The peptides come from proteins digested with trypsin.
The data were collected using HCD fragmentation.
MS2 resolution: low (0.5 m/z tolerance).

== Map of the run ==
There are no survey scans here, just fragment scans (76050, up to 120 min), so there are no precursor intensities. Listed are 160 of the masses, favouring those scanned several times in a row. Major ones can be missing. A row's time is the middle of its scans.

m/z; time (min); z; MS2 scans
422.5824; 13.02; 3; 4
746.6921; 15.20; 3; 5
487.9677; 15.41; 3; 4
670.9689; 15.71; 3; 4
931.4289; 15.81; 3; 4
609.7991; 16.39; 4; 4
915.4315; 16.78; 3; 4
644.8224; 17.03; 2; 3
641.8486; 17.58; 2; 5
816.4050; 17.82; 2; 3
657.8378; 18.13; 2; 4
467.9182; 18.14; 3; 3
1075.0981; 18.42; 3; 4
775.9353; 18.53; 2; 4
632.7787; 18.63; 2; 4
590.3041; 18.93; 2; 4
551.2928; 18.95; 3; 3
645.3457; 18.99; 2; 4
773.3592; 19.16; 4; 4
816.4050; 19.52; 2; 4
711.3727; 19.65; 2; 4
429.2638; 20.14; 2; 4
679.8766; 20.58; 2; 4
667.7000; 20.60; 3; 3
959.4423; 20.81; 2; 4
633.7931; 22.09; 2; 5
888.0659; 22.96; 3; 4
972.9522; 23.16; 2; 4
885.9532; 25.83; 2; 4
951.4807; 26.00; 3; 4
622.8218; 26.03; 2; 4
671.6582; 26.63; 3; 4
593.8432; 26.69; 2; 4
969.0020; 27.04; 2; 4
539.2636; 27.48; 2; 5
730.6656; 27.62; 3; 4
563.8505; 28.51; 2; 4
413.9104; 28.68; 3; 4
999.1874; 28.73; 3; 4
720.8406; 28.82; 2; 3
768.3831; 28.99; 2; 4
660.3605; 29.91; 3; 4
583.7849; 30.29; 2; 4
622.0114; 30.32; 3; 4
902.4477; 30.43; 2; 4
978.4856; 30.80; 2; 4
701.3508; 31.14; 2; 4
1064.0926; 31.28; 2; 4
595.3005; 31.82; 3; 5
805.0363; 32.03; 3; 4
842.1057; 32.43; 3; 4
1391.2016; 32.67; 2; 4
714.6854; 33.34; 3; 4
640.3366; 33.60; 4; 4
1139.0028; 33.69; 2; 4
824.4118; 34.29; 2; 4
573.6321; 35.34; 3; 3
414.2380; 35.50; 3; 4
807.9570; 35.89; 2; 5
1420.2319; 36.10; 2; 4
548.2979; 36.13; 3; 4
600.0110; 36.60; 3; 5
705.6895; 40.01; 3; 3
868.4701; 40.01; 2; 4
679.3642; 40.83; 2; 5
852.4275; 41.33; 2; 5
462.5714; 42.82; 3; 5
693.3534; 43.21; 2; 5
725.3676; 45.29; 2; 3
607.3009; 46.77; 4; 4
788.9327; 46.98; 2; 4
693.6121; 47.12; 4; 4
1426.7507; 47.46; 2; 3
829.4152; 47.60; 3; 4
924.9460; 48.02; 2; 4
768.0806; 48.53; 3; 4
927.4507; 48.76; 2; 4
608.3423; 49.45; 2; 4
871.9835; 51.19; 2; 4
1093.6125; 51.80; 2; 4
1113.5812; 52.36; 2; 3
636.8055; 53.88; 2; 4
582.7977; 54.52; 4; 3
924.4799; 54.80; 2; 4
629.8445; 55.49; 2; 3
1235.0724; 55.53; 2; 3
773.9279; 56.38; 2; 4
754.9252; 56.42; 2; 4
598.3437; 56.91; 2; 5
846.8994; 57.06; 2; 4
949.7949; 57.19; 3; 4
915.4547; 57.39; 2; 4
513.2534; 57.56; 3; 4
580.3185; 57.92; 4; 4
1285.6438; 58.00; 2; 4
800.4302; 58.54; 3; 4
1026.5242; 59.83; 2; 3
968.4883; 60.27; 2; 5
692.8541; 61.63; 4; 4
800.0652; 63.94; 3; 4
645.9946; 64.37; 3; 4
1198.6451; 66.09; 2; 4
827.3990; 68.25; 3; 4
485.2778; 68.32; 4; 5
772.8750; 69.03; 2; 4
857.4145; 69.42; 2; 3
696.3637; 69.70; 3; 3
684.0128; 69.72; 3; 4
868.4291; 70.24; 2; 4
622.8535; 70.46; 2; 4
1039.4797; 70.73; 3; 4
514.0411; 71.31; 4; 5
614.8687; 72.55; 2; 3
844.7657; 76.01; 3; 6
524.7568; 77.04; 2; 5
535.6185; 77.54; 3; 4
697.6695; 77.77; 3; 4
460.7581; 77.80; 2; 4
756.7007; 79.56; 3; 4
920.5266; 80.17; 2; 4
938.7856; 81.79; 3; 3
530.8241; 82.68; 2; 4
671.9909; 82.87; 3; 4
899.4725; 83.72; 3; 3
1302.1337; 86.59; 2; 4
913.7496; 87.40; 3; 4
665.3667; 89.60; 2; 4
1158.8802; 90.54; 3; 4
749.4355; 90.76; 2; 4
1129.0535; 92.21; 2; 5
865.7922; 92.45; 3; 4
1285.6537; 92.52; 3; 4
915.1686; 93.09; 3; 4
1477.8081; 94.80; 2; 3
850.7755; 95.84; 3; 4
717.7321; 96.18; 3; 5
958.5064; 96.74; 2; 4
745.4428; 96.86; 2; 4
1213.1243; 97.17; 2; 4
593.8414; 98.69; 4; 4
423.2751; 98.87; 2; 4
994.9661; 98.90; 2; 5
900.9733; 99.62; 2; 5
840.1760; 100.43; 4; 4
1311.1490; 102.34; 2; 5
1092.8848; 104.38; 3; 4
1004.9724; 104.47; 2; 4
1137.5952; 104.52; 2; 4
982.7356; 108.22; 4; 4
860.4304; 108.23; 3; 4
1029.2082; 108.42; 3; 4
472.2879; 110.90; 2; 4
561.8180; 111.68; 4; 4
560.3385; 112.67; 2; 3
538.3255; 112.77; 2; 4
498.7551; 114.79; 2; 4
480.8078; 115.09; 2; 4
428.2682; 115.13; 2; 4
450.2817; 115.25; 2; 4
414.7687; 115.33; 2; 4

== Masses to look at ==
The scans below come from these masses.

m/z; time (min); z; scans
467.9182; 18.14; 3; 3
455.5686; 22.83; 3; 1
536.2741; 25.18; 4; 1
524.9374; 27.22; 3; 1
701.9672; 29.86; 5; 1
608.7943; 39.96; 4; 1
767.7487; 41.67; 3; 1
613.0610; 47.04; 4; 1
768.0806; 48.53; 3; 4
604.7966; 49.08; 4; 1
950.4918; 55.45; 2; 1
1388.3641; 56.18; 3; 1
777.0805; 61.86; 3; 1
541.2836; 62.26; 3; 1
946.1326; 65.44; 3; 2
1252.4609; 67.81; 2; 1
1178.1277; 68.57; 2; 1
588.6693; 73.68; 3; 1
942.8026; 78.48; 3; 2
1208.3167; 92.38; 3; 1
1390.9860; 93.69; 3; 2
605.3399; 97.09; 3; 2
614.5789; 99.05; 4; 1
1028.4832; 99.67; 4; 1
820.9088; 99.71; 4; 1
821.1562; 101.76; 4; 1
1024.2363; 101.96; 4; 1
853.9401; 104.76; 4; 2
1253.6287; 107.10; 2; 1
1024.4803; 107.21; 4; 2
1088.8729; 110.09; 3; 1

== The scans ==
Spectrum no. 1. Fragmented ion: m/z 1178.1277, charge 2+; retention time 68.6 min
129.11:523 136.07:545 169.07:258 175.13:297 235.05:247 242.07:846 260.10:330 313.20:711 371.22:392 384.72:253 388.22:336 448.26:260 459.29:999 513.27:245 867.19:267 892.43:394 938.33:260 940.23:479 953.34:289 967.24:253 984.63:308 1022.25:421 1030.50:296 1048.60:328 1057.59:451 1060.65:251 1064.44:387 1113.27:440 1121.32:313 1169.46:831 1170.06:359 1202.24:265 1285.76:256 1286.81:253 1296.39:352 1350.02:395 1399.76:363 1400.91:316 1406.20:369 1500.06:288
Proposed peptide: LQAYFGYLNQARQETIAQLK (prob. 0.99)
What each peak is:
260.10 → y2+
388.22 → y3+
459.29 → y4+
1285.76 → y11+
1399.76 → y12+
867.19 → y15++
1022.25 → y17++
1057.59 → y18++
242.07 → b2+
313.20 → b3+
892.43 → b15++
984.63 → b17++
129.11 → y1-H2O+
371.22 → y3-NH3+
938.33 → b8-H2O+
448.26 → a4+
1048.60 → b18++ or y18-H2O++
1169.46 → precursor-H2O++
1170.06 → precursor-NH3++
136.07 → immonium Y
1286.81 → y11+ iso1
1400.91 → y12+ iso1

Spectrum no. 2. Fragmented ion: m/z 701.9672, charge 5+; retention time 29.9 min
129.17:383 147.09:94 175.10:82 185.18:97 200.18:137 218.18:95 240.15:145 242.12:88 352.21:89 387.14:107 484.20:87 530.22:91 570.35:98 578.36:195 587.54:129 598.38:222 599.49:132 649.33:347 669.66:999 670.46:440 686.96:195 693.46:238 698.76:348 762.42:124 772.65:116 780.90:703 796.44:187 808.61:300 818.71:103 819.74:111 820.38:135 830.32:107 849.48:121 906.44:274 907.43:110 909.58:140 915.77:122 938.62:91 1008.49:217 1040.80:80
Proposed peptide: KEEPPGGSDHSGARPIPGPPKPSGPGLGSLASSSVAK (prob. 0.90)
What each peak is:
147.09 → y1+
218.18 → y2+
578.36 → y6+
649.33 → y7+
762.42 → y8+
849.48 → y9+
906.44 → y10+
587.54 → y13++
820.38 → y18++
1008.49 → y33+++
1040.80 → y34+++
387.14 → b3+
484.20 → b4+
808.61 → b16++
915.77 → b29+++
129.17 → y1-H2O+
200.18 → y2-H2O+
240.15 → b2-H2O+
907.43 → y10+ iso1

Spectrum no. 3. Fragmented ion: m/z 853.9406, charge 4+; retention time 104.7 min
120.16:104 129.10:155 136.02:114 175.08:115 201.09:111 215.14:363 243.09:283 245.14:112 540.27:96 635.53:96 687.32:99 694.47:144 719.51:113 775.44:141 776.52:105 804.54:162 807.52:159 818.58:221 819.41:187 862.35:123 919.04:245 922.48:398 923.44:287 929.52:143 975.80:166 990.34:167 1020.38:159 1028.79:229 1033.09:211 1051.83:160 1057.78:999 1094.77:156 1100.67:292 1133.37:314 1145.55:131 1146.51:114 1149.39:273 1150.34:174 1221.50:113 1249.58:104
Proposed peptide: LESN[+0.9840]YLRGTIAEDLNDGLTGGFKGDNFLLIR (prob. 0.40); LESNYLR[+0.9840]GTIAEDLNDGLTGGFKGDNFLLIR (prob. 0.25); LESNYLRGTIAEDLN[+0.9840]DGLTGGFKGDNFLLIR (prob. 0.10); LESNYLRGTIAEDLNDGLTGGFKGDNFLLIR at M+1 (prob. 0.05); something unlisted (prob. 0.20)
What each peak is for the first candidate:
175.08 → y1+
201.09 → y3++
775.44 → y6+
719.51 → y13++
804.54 → y15++
862.35 → y16++
919.04 → y17++
975.80 → y18++
1033.09 → y19++
1133.37 → y21++
990.34 → y27+++
1028.79 → y28+++
1057.78 → y29+++
1100.67 → y30+++
243.09 → b2+
929.52 → y8-H2O+
215.14 → a2+
120.16 → immonium F
136.02 → immonium Y

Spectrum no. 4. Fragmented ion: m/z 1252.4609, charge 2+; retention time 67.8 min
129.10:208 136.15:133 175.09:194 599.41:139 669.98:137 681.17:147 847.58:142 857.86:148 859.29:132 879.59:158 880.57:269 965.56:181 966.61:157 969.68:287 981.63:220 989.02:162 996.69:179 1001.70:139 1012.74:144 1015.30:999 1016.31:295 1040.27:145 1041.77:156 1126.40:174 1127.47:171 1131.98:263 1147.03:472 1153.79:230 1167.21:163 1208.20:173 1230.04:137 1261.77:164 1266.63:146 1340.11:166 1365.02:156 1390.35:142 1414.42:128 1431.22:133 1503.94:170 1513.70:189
Proposed peptide: no reliable match

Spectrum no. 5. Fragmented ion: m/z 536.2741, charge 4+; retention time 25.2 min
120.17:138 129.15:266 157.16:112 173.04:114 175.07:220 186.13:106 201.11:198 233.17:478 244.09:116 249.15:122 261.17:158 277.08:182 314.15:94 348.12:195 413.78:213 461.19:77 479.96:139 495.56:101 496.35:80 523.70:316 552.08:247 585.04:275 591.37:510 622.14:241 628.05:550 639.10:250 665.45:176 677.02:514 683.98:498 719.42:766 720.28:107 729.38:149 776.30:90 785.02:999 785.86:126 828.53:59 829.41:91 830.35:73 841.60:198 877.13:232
Proposed peptide: IFEAIMAGKPEEAREASHR (prob. 0.99)
What each peak is:
175.07 → y1+
413.78 → y7++
591.37 → y10++
683.98 → y12++
719.42 → y13++
785.02 → y14++
523.70 → y14+++
841.60 → y15++
877.13 → y16++
628.05 → y17+++
677.02 → y18+++
261.17 → b2+
461.19 → b4+
233.17 → a2+
120.17 → immonium F

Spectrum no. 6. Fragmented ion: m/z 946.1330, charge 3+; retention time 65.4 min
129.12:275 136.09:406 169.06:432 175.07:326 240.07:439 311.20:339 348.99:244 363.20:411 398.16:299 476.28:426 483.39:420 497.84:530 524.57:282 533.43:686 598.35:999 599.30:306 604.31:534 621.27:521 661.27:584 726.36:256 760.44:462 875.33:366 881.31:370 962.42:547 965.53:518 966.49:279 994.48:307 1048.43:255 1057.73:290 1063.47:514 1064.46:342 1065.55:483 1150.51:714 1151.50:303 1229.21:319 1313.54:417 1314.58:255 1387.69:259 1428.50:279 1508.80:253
Proposed peptide: QQHNIPYIAIETDYSTSDVGQLSTR (prob. 0.99)
What each peak is:
175.07 → y1+
363.20 → y3+
476.28 → y4+
604.31 → y5+
661.27 → y6+
760.44 → y7+
875.33 → y8+
962.42 → y9+
1063.47 → y10+
1150.51 → y11+
1313.54 → y12+
1428.50 → y13+
129.12 → b2++
621.27 → b5+
311.20 → b5++
881.31 → b7+
994.48 → b8+
497.84 → b8++
1065.55 → b9+
533.43 → b9++
240.07 → b2-NH3+
1048.43 → b9-NH3+
136.09 → immonium Y
1064.46 → y10+ iso1
1151.50 → y11+ iso1
1314.58 → y12+ iso1

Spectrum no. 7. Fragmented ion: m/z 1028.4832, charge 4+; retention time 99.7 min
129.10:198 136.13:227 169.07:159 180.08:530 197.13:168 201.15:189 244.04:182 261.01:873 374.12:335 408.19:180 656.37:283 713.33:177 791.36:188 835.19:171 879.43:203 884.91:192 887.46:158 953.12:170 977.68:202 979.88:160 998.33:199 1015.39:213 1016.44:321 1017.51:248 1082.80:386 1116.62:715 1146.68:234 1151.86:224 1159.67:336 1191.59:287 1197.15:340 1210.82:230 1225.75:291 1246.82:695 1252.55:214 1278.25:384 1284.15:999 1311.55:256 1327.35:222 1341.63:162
Proposed peptide: IM[+15.9949]LFNETSDDFEFNADRYLFAENPVVHLDTATSGSK at M+1 (prob. 0.70); IM[+15.9949]LFNETSDDFEFNADRYLFAEN[+0.9840]PVVHLDTATSGSK (prob. 0.10); IM[+15.9949]LFNETSDDFEFN[+0.9840]ADRYLFAENPVVHLDTATSGSK (prob. 0.05); something unlisted (prob. 0.15)
What each peak is for the first candidate:
879.43 → y9+
1016.44 → y10+
1311.55 → y13+
656.37 → y13++
713.33 → y14++
884.91 → y24+++
1015.39 → y27+++
1082.80 → y29+++
1197.15 → y32+++
1284.15 → y34+++
261.01 → b2+
374.12 → b3+
129.10 → y1-H2O+
998.33 → y10-H2O+
244.04 → b2-NH3+
136.13 → immonium Y
1017.51 → y10+ iso1

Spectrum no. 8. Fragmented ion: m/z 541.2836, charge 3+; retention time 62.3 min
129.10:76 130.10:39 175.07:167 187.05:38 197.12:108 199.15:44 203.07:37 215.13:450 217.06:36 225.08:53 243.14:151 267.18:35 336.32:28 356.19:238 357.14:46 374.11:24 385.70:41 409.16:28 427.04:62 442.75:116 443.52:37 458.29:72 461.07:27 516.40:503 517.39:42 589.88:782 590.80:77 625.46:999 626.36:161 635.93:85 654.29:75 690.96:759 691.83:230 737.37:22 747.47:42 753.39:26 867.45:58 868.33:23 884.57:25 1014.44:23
Proposed peptide: not identified

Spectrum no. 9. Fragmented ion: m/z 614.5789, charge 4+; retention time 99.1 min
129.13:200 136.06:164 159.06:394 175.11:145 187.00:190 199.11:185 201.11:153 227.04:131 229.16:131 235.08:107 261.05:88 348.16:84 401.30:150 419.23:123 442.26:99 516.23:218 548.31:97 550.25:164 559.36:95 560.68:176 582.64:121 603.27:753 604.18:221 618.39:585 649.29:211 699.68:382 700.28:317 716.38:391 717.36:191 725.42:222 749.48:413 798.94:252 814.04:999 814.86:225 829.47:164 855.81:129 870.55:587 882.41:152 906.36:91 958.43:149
Proposed peptide: EAHRRELIDDYVELISDLIR (prob. 0.99)
What each peak is:
175.11 → y1+
401.30 → y3+
516.23 → y4+
603.27 → y5+
716.38 → y6+
829.47 → y7+
958.43 → y8+
560.68 → b9++
618.39 → b10++
699.68 → b11++
749.48 → b12++
814.04 → b13++
870.55 → b14++
201.11 → b2+ or y3++
136.06 → immonium Y
604.18 → y5+ iso1
717.36 → y6+ iso1

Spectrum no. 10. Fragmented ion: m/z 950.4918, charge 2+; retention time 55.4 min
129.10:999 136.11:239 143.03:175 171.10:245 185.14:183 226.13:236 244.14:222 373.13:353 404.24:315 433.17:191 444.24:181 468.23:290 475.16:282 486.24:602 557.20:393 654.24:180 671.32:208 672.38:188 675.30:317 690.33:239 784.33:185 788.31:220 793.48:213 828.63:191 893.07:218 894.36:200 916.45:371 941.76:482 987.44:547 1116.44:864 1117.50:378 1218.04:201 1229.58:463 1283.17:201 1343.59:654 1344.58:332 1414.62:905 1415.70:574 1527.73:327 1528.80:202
Proposed peptide: DEKIANLEAQLAEAQTR (prob. 0.99)
What each peak is:
404.24 → y3+
475.16 → y4+
675.30 → y6+
788.31 → y7+
916.45 → y8+
987.44 → y9+
1116.44 → y10+
1229.58 → y11+
1343.59 → y12+
1414.62 → y13+
1527.73 → y14+
828.63 → y15++
893.07 → y16++
373.13 → b3+
486.24 → b4+
557.20 → b5+
671.32 → b6+
784.33 → b7+
468.23 → b4-H2O+
654.24 → b6-NH3+
941.76 → precursor-H2O++
1117.50 → y10+ iso1
1344.58 → y12+ iso1
1415.70 → y13+ iso1
1528.80 → y14+ iso1

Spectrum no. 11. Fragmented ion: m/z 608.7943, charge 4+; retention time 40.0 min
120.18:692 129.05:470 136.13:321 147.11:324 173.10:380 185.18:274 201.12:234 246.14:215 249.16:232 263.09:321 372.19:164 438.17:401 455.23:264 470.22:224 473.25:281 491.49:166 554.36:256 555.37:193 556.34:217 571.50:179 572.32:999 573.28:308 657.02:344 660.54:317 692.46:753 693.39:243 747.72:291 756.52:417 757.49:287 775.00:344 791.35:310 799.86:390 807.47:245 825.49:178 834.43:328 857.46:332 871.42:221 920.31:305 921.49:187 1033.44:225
Proposed peptide: KGSVTVFDSQGNAHDM[+15.9949]SVYFVK (prob. 0.99)
What each peak is:
147.11 → y1+
246.14 → y2+
556.34 → y4+
571.50 → y9++
692.46 → y12++
756.52 → y13++
799.86 → y14++
857.46 → y15++
372.19 → b4+
473.25 → b5+
572.32 → b6+
834.43 → b8+
129.05 → y1-H2O+
871.42 → y7-H2O+
455.23 → b5-H2O+
120.18 → immonium F
136.13 → immonium Y
573.28 → b6+ iso1

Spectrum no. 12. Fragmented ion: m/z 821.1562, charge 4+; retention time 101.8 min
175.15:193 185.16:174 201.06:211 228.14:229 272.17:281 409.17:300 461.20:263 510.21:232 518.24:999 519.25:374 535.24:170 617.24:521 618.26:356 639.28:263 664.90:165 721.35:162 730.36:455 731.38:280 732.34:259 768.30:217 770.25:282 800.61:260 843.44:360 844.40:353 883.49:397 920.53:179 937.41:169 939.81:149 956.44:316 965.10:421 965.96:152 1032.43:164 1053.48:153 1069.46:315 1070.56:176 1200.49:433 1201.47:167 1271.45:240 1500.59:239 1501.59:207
Proposed peptide: SLIAGHM[+15.9949]TEIMQLLNLDLADDSLMETPHR at M+1 (prob. 0.90)
What each peak is:
175.15 → y1+
409.17 → y3+
510.21 → y4+
639.28 → y5+
770.25 → y6+
883.49 → y7+
1271.45 → y11+
920.53 → y16++
201.06 → b2+
956.44 → b9+
1069.46 → b10+
535.24 → b10++
664.90 → b12++
721.35 → b13++
1200.49 → y10+ or b11+
1070.56 → b10+ iso1

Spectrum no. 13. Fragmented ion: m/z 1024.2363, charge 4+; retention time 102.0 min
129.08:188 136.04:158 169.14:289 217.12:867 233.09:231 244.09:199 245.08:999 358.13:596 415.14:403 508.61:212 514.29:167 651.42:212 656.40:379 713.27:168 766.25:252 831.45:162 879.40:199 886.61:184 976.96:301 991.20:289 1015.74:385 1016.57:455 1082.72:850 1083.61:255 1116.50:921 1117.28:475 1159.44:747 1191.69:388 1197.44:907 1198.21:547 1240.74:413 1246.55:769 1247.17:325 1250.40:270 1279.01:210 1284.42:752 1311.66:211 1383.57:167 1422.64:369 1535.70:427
Proposed peptide: IMLFNETSDDFEFNADRYLFAENPVVHLDTATSGSK (prob. 0.90)
What each peak is:
651.42 → y7+
766.25 → y8+
879.40 → y9+
1016.57 → y10+
508.61 → y10++
1311.66 → y13+
656.40 → y13++
713.27 → y14++
976.96 → y26+++
1082.72 → y29+++
1116.50 → y30+++
1159.44 → y31+++
1197.44 → y32+++
1246.55 → y33+++
245.08 → b2+
358.13 → b3+
129.08 → y1-H2O+
831.45 → b7-H2O+
217.12 → a2+
1383.57 → b23-NH3++ or b23-H2O++
136.04 → immonium Y

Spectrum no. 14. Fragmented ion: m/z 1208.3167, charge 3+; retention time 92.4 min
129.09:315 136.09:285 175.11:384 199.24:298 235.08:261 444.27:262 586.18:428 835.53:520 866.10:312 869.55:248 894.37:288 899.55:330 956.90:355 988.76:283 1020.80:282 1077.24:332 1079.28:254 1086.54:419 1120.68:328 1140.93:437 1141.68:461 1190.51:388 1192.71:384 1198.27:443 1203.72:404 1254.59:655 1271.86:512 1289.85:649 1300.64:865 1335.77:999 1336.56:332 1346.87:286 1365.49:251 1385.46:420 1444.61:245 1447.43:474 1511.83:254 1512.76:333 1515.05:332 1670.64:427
Proposed peptide: LIGSDDQSDIALLQIQNPSK[+43.0058]LTQIAIADSDKLR (prob. 0.30); something unlisted (prob. 0.70)
What each peak is:
175.11 → y1+
988.76 → y9+
956.90 → y17++
1020.80 → y18++
1141.68 → y20++
1198.27 → y21++
1254.59 → y22++
1346.87 → y24++
1511.83 → y27++
1670.64 → y30++
199.24 → a2+
1079.28 → y29-H2O+++ or y29-NH3+++

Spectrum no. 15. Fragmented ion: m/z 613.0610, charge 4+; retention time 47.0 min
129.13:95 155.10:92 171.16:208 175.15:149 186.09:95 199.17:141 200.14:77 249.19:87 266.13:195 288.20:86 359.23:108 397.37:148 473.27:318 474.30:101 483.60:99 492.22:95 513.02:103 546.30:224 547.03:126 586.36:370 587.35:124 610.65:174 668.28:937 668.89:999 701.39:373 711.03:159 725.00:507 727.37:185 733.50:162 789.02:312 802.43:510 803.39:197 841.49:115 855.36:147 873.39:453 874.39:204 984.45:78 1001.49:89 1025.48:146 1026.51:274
Proposed peptide: HQAYGVHLGQEDLQATDLNAIR (prob. 0.99)
What each peak is:
175.15 → y1+
288.20 → y2+
359.23 → y3+
473.27 → y4+
586.36 → y5+
701.39 → y6+
802.43 → y7+
873.39 → y8+
1001.49 → y9+
266.13 → b2+
397.37 → b7++
546.30 → b10++
610.65 → b11++
668.28 → b12++
725.00 → b13++
483.60 → b13+++
789.02 → b14++
984.45 → y9-NH3+
249.19 → b2-NH3+
474.30 → y4+ iso1
587.35 → y5+ iso1
803.39 → y7+ iso1
874.39 → y8+ iso1

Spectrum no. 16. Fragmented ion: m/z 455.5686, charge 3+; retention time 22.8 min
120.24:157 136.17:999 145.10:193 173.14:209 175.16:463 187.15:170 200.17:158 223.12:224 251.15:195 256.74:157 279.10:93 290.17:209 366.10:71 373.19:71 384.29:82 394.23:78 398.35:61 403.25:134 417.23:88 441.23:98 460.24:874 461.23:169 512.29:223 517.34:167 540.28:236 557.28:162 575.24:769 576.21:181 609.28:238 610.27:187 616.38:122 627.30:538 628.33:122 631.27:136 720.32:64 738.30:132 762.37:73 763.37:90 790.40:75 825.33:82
Proposed peptide: NLRGVSYDGLDR (prob. 0.99)
What each peak is:
175.16 → y1+
290.17 → y2+
403.25 → y3+
460.24 → y4+
575.24 → y5+
738.30 → y6+
825.33 → y7+
384.29 → b3+
441.23 → b4+
540.28 → b5+
627.30 → b6+
790.40 → b7+
557.28 → y5-H2O+
720.32 → y6-H2O+
366.10 → b3-H2O+
200.17 → a2+
512.29 → a5+
762.37 → a7+
136.17 → immonium Y
461.23 → y4+ iso1
576.21 → y5+ iso1
628.33 → b6+ iso1

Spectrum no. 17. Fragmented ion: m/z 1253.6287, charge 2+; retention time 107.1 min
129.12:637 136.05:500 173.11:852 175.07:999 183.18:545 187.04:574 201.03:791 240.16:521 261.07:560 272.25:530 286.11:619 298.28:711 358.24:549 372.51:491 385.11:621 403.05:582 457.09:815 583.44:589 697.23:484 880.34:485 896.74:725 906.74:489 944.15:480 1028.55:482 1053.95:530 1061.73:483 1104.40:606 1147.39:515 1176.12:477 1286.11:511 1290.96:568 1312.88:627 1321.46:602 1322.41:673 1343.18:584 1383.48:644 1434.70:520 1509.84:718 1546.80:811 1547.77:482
Proposed peptide: no confident match

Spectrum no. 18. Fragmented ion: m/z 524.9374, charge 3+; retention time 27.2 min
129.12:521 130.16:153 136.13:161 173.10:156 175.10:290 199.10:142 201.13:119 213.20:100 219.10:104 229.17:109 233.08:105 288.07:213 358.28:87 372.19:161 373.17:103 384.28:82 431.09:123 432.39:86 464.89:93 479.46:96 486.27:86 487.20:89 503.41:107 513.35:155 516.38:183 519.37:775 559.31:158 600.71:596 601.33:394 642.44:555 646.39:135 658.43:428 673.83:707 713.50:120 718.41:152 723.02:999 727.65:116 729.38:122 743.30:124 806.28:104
Proposed peptide: KEDWRLWQAGQR (prob. 0.99)
What each peak is:
175.10 → y1+
431.09 → y4+
600.71 → y9++
658.43 → y10++
723.02 → y11++
358.28 → b5++
559.31 → y5+ or b4+
519.37 → precursor-H2O+++

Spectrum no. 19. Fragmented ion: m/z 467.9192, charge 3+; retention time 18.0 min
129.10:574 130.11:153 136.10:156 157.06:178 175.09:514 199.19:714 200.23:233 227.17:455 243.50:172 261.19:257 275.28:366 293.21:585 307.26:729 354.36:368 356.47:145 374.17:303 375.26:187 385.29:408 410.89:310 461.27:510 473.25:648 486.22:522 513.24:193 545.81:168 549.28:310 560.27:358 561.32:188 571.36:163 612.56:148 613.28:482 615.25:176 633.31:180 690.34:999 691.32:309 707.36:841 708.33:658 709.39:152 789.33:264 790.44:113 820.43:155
Proposed peptide: RM[+15.9949]TAHVGFPTLR (prob. 0.90)
What each peak is:
175.09 → y1+
486.22 → y4+
633.31 → y5+
690.34 → y6+
789.33 → y7+
613.28 → b5+
307.26 → b5++
356.47 → b6++
385.29 → b7++
157.06 → y1-H2O+
129.10 → a1+
615.25 → y5-H2O+ or y11-NH3++
691.32 → y6+ iso1
790.44 → y7+ iso1

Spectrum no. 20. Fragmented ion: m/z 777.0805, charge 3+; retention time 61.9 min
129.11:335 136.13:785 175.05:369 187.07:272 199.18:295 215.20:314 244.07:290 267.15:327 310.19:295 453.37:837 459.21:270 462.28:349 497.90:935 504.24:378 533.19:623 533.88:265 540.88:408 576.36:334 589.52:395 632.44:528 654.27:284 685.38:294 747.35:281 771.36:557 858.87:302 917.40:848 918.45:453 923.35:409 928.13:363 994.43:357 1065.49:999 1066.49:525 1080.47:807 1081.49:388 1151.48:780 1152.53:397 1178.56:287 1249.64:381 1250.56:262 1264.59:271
Proposed peptide: [+27.9949]-RIINEPTAAALAYGLDKGTGNR (prob. 0.55); something unlisted (prob. 0.45)
What each peak is:
175.05 → y1+
504.24 → y5+
747.35 → y7+
917.40 → y9+
459.21 → y9++
1080.47 → y10+
540.88 → y10++
1151.48 → y11+
576.36 → y11++
1264.59 → y12+
654.27 → b5+
923.35 → b8+
462.28 → b8++
994.43 → b9+
497.90 → b9++
1065.49 → b10+
533.19 → b10++
1178.56 → b11+
589.52 → b11++
1249.64 → b12+
632.44 → y6+ or y12++
771.36 → precursor-H2O+++
136.13 → immonium Y
918.45 → y9+ iso1
1066.49 → b10+ iso1
1081.49 → y10+ iso1
1152.53 → y11+ iso1
1250.56 → b12+ iso1

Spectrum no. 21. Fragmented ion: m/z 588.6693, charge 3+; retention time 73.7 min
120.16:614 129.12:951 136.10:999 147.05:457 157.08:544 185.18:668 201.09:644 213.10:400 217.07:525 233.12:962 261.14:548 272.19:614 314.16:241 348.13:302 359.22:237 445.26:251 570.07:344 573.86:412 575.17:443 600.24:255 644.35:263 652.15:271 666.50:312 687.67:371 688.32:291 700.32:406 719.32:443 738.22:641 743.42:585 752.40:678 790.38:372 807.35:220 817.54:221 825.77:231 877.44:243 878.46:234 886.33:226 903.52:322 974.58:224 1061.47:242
Proposed peptide: IFEALESALATATK[+43.0058]KK (prob. 0.50); IFEALESALATATKK[+43.0058]K (prob. 0.35); something unlisted (prob. 0.15)
The doubt is over which residue is modified.
What each peak is for the first candidate:
147.05 → y1+
719.32 → y6+
903.52 → y8+
974.58 → y9+
1061.47 → y10+
652.15 → y12++
687.67 → y13++
752.40 → y14++
825.77 → y15++
261.14 → b2+
573.86 → b11++
129.12 → y1-H2O+
233.12 → a2+
600.24 → b12-H2O++ or y5-H2O+
790.38 → y7+ or b7+
120.16 → immonium F

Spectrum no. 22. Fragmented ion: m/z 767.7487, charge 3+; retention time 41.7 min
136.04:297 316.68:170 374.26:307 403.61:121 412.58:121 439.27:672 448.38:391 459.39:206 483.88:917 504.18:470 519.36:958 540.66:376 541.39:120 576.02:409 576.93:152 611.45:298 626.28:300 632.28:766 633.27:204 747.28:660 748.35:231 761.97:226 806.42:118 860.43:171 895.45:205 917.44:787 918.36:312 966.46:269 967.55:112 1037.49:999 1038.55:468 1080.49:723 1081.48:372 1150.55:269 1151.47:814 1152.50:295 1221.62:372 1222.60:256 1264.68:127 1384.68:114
Proposed peptide: RIINEPTAAALAYGLDKGTGNR (prob. 0.99)
What each peak is:
504.18 → y5+
632.28 → y6+
316.68 → y6++
747.28 → y7+
374.26 → y7++
860.43 → y8+
917.44 → y9+
459.39 → y9++
1080.49 → y10+
540.66 → y10++
1151.47 → y11+
1264.68 → y12+
626.28 → b5+
412.58 → b7++
895.45 → b8+
448.38 → b8++
966.46 → b9+
483.88 → b9++
1037.49 → b10+
519.36 → b10++
1150.55 → b11+
1221.62 → b12+
611.45 → b12++
1384.68 → b13+
806.42 → b7-H2O+
403.61 → b7-H2O++
576.02 → b11++ or y11++
761.97 → precursor-H2O+++
136.04 → immonium Y
633.27 → y6+ iso1
748.35 → y7+ iso1
918.36 → y9+ iso1
967.55 → b9+ iso1
1038.55 → b10+ iso1
1081.48 → y10+ iso1
1152.50 → y11+ iso1
1222.60 → b12+ iso1

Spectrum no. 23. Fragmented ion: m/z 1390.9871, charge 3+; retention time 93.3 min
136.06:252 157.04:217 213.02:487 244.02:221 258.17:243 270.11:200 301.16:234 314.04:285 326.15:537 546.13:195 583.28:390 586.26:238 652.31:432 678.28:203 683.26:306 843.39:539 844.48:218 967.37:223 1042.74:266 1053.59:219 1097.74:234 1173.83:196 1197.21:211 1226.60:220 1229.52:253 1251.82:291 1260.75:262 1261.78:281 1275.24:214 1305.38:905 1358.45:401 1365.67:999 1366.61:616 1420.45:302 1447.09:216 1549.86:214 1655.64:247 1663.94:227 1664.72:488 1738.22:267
Proposed peptide: GVTPDIIM[+15.9949]PTGNEETETGEKFEDNALPWDSIDAATYVK at M+1 (prob. 0.45); GVTPDIIM[+15.9949]PTGN[+0.9840]EETETGEKFEDNALPWDSIDAATYVK (prob. 0.40); something unlisted (prob. 0.15)
Either deamidation, or the instrument picked a heavier isotope.
What each peak is for the first candidate:
652.31 → y6+
967.37 → y9+
1365.67 → y12+
683.26 → y12++
1549.86 → y14+
1663.94 → y15+
1664.72 → y30++
1738.22 → y31++
1305.38 → y35+++
157.04 → b2+
258.17 → b3+
583.28 → b6+
843.39 → b8+
1226.60 → y22-H2O++
678.28 → b7-H2O+
136.06 → immonium Y
844.48 → b8+ iso1
1366.61 → y12+ iso1

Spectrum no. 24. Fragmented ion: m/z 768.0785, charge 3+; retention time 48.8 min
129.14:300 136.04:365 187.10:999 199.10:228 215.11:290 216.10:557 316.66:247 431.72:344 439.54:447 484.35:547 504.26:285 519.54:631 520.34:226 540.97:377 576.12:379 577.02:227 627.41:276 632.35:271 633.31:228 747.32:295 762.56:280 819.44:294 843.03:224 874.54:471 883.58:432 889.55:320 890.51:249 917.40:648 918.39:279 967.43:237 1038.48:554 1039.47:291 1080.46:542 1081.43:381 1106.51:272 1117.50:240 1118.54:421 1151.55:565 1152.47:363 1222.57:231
Against scan 22, the neutral mass is about 0.99 Da heavier. Recurring here: that scan's b9++, y5+, y6+, y6++, y7+, y9+, y10+ and y10++.
Proposed peptide: RIIN[+0.9840]EPTAAALAYGLDKGTGNR (prob. 0.80); something unlisted (prob. 0.20)
What each peak is:
504.26 → y5+
632.35 → y6+
316.66 → y6++
747.32 → y7+
917.40 → y9+
1080.46 → y10+
540.97 → y10++
627.41 → b5+
967.43 → b9+
484.35 → b9++
1038.48 → b10+
1222.57 → b12+
129.14 → a1+
576.12 → y11++ or b11++
1151.55 → y11+ or b11+
136.04 → immonium Y
918.39 → y9+ iso1
1039.47 → b10+ iso1
1081.43 → y10+ iso1

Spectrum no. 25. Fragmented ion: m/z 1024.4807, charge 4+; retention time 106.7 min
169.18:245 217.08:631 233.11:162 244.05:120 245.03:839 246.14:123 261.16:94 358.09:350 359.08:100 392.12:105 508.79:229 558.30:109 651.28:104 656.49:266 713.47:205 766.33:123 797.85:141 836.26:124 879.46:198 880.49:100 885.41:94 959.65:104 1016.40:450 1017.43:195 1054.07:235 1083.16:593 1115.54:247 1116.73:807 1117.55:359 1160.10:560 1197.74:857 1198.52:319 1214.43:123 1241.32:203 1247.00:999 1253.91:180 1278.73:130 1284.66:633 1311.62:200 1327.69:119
Proposed peptide: IMLFNETSDDFEFN[+0.9840]ADRYLFAENPVVHLDTATSGSK (prob. 0.40); IMLFN[+0.9840]ETSDDFEFNADRYLFAENPVVHLDTATSGSK (prob. 0.20); IMLFNETSDDFEFNADRYLFAEN[+0.9840]PVVHLDTATSGSK (prob. 0.20); IMLFNETSDDFEFNADRYLFAENPVVHLDTATSGSK at M+1 (prob. 0.05); something unlisted (prob. 0.15)
What each peak is for the first candidate:
651.28 → y7+
766.33 → y8+
879.46 → y9+
1016.40 → y10+
508.79 → y10++
1115.54 → y11+
558.30 → y11++
1214.43 → y12+
1311.62 → y13+
656.49 → y13++
713.47 → y14++
797.85 → y22+++
1253.91 → y23++
836.26 → y23+++
885.41 → y24+++
1054.07 → y28+++
1083.16 → y29+++
1116.73 → y30+++
1197.74 → y32+++
1284.66 → y34+++
245.03 → b2+
358.09 → b3+
217.08 → a2+
359.08 → b3+ iso1
880.49 → y9+ iso1
1017.43 → y10+ iso1

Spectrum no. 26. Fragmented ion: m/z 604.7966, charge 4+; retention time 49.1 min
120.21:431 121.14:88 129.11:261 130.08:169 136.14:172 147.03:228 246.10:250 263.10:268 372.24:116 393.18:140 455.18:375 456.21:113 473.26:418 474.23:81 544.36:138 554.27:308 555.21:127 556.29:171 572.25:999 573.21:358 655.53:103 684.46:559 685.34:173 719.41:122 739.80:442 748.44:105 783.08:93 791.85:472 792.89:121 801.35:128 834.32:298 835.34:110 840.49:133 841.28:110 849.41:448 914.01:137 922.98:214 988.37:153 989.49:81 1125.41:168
Against scan 11, this peptide measures about 15.99 Da lighter. Recurring here: scan 11's b4+, b5+, b6+, b8+, y1+, y2+ and y4+. Moved by the same mass, divided by the ion's charge: scan 11's y12++ to 684.46, y13++ to 748.44, y14++ to 791.85, y15++ to 849.41.
Proposed peptide: KGSVTVFDSQGNAHDMSVYFVK (prob. 0.99)
What each peak is:
147.03 → y1+
246.10 → y2+
393.18 → y3+
556.29 → y4+
988.37 → y8+
1125.41 → y9+
684.46 → y12++
748.44 → y13++
791.85 → y14++
849.41 → y15++
922.98 → y16++
372.24 → b4+
473.26 → b5+
572.25 → b6+
719.41 → b7+
834.32 → b8+
129.11 → y1-H2O+
840.49 → y15-H2O++
914.01 → y16-H2O++
455.18 → b5-H2O+
554.27 → b6-H2O+ or b11++
120.21 → immonium F
136.14 → immonium Y
474.23 → b5+ iso1
573.21 → b6+ iso1
835.34 → b8+ iso1
989.49 → y8+ iso1

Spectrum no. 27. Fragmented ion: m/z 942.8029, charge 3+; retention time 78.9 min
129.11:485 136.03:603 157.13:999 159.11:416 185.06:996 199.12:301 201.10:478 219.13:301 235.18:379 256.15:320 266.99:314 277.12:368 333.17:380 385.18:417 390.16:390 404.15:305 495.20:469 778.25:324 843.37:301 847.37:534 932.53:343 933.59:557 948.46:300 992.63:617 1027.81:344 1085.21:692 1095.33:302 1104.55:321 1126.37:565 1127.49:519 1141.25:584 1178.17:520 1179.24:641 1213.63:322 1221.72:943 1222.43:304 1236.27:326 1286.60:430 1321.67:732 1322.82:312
Proposed peptide: ALAESWNAAFLESSAKENQTAVDVFK (prob. 0.90)
What each peak is:
992.63 → y18++
1085.21 → y20++
1178.17 → y21++
1221.72 → y22++
1321.67 → y24++
185.06 → b2+
256.15 → b3+
385.18 → b4+
843.37 → b8+
129.11 → y1-H2O+
157.13 → a2+
1286.60 → y23++ or b12-NH3+
159.11 → immonium W

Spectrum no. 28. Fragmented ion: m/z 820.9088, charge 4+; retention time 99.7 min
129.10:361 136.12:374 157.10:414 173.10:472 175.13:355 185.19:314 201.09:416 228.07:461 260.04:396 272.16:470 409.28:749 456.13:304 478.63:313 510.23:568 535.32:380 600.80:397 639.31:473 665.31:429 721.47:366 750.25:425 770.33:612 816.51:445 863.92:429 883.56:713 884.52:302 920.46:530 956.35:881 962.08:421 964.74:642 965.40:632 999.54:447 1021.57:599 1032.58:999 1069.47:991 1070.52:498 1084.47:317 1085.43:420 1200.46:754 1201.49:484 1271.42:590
Proposed peptide: SLIAGHM[+15.9949]TEIMQLLNLDLADDSLMETPHR (prob. 0.98)
What each peak is:
175.13 → y1+
409.28 → y3+
510.23 → y4+
639.31 → y5+
770.33 → y6+
1085.43 → y9+
1200.46 → y10+
1271.42 → y11+
750.25 → y13++
863.92 → y15++
920.46 → y16++
201.09 → b2+
956.35 → b9+
478.63 → b9++
1069.47 → b10+
535.32 → b10++
721.47 → b13++
157.10 → y1-H2O+
173.10 → a2+
600.80 → b11++ or y10++
816.51 → precursor-H2O++++
1070.52 → b10+ iso1
1201.49 → y10+ iso1

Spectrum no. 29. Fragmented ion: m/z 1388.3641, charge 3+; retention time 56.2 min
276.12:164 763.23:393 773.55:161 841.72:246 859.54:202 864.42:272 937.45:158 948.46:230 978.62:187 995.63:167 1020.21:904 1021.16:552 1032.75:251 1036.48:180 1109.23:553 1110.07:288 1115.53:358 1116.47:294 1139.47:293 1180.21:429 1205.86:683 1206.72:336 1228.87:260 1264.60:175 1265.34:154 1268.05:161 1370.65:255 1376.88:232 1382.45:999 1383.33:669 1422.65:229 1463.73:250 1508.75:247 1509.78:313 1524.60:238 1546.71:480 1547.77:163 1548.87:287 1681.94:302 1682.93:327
Proposed peptide: RTNTSSVTTTITQATATANTANTENSPQALHNSQFLLTR at M+1 (prob. 0.45); something unlisted (prob. 0.55)
What each peak is:
276.12 → y2+
864.42 → y7+
1115.53 → y9+
1228.87 → y10+
763.23 → y13++
948.46 → b9+
1546.71 → b15-NH3+
773.55 → b15-H2O++
859.54 → b17-H2O++
978.62 → y8+ or y17++
1264.60 → y23++ or y36+++
1524.60 → y13+ or b30++
1116.47 → y9+ iso1
1547.77 → b15-NH3+ iso1

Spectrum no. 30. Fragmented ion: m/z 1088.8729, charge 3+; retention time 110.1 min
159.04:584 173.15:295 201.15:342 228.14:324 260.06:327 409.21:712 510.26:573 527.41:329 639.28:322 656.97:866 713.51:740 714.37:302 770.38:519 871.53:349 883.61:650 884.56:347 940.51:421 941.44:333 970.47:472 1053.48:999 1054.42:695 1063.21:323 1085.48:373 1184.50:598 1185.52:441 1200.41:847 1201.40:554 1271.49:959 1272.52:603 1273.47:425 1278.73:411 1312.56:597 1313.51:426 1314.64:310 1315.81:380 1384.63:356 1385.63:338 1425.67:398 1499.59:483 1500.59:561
Against scan 28, the neutral mass is about 16.01 Da lighter. Shared peaks include scan 28's b2+, y3+, y4+, y5+, y6+, y9+, y10+ and y11+. Moved by the same mass, divided by the ion's charge: scan 28's b10+ to 1053.48, b10++ to 527.41, b13++ to 713.51.
Proposed peptide: SLIAGHMTEIMQLLNLDLADDSLMETPHR (prob. 0.99)
What each peak is:
409.21 → y3+
510.26 → y4+
639.28 → y5+
770.38 → y6+
970.47 → y8+
1085.48 → y9+
1200.41 → y10+
1271.49 → y11+
1384.63 → y12+
1499.59 → y13+
201.15 → b2+
1053.48 → b10+
527.41 → b10++
1184.50 → b11+
1312.56 → b12+
656.97 → b12++
1425.67 → b13+
713.51 → b13++
883.61 → b16++
173.15 → a2+
1054.42 → b10+ iso1
1185.52 → b11+ iso1
1201.40 → y10+ iso1
1272.52 → y11+ iso1
1313.51 → b12+ iso1
1385.63 → y12+ iso1
1500.59 → y13+ iso1

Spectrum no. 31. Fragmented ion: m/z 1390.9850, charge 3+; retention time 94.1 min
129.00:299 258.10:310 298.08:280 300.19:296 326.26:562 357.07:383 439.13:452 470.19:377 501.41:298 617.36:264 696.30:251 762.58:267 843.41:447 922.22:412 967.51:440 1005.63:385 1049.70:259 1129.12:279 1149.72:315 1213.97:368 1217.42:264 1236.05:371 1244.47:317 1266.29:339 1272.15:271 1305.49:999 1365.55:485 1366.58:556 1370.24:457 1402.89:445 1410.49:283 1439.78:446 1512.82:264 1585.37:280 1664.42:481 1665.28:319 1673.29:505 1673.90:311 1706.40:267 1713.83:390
Proposed peptide: GVTPDIIM[+15.9949]PTGNEETETGEKFEDNALPWDSIDAATYVK at M+1 (prob. 0.55); something unlisted (prob. 0.45)
What each peak is:
967.51 → y9+
1365.55 → y12+
1236.05 → y22++
1664.42 → y30++
258.10 → b3+
470.19 → b5+
696.30 → b7+
843.41 → b8+
1402.89 → b26++
1049.70 → b20-H2O++
129.00 → a2+ or y1-H2O+

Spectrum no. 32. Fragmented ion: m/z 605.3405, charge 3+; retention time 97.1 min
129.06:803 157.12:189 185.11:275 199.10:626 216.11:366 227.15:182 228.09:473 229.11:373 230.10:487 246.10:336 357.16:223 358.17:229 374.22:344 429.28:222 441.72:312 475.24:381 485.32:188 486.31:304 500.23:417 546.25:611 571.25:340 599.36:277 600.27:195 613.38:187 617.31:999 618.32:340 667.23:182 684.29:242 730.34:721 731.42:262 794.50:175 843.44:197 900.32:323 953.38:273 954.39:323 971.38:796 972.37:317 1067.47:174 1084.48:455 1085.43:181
Proposed peptide: SQGLNALSEAIIAATKQV (prob. 0.99)
What each peak is:
246.10 → y2+
374.22 → y3+
475.24 → y4+
546.25 → y5+
617.31 → y6+
730.34 → y7+
843.44 → y8+
216.11 → b2+
500.23 → b5+
571.25 → b6+
684.29 → b7+
900.32 → b9+
971.38 → b10+
486.31 → b10++
1084.48 → b11+
228.09 → y2-H2O+
357.16 → y3-NH3+
613.38 → y12-H2O++
667.23 → b7-NH3+
441.72 → b9-H2O++
953.38 → b10-H2O+
1067.47 → b11-NH3+
358.17 → a4+
618.32 → y6+ iso1
731.42 → y7+ iso1
972.37 → b10+ iso1
1085.43 → b11+ iso1

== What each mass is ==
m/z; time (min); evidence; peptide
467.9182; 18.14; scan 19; RM[+15.9949]TAHVGFPTLR
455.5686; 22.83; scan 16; NLRGVSYDGLDR
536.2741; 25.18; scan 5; IFEAIMAGKPEEAREASHR
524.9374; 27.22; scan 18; KEDWRLWQAGQR
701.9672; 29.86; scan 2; KEEPPGGSDHSGARPIPGPPKPSGPGLGSLASSSVAK
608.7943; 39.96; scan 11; KGSVTVFDSQGNAHDM[+15.9949]SVYFVK
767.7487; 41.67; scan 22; RIINEPTAAALAYGLDKGTGNR
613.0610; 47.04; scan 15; HQAYGVHLGQEDLQATDLNAIR
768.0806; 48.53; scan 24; RIIN[+0.9840]EPTAAALAYGLDKGTGNR (uncertain)
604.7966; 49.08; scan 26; KGSVTVFDSQGNAHDMSVYFVK
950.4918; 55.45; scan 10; DEKIANLEAQLAEAQTR
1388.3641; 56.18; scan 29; RTNTSSVTTTITQATATANTANTENSPQALHNSQFLLTR at M+1 (only a guess)
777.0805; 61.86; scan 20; [+27.9949]-RIINEPTAAALAYGLDKGTGNR (uncertain)
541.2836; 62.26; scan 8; unknown
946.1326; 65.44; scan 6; QQHNIPYIAIETDYSTSDVGQLSTR
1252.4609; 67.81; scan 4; unknown
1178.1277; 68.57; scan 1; LQAYFGYLNQARQETIAQLK
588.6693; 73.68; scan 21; IFEALESALATATK[+43.0058]KK (site uncertain)
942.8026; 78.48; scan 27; ALAESWNAAFLESSAKENQTAVDVFK
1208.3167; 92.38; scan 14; LIGSDDQSDIALLQIQNPSK[+43.0058]LTQIAIADSDKLR (only a guess)
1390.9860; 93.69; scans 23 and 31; GVTPDIIM[+15.9949]PTGNEETETGEKFEDNALPWDSIDAATYVK at M+1 (uncertain)
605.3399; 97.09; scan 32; SQGLNALSEAIIAATKQV
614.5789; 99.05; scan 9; EAHRRELIDDYVELISDLIR
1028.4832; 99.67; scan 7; IM[+15.9949]LFNETSDDFEFNADRYLFAENPVVHLDTATSGSK at M+1 (modification uncertain)
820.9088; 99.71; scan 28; SLIAGHM[+15.9949]TEIMQLLNLDLADDSLMETPHR
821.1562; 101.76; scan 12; SLIAGHM[+15.9949]TEIMQLLNLDLADDSLMETPHR at M+1
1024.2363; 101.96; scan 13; IMLFNETSDDFEFNADRYLFAENPVVHLDTATSGSK
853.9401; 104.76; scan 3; LESN[+0.9840]YLRGTIAEDLNDGLTGGFKGDNFLLIR (only a guess)
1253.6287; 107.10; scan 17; unknown
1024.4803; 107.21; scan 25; IMLFNETSDDFEFN[+0.9840]ADRYLFAENPVVHLDTATSGSK (modification uncertain)
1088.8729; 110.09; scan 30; SLIAGHMTEIMQLLNLDLADDSLMETPHR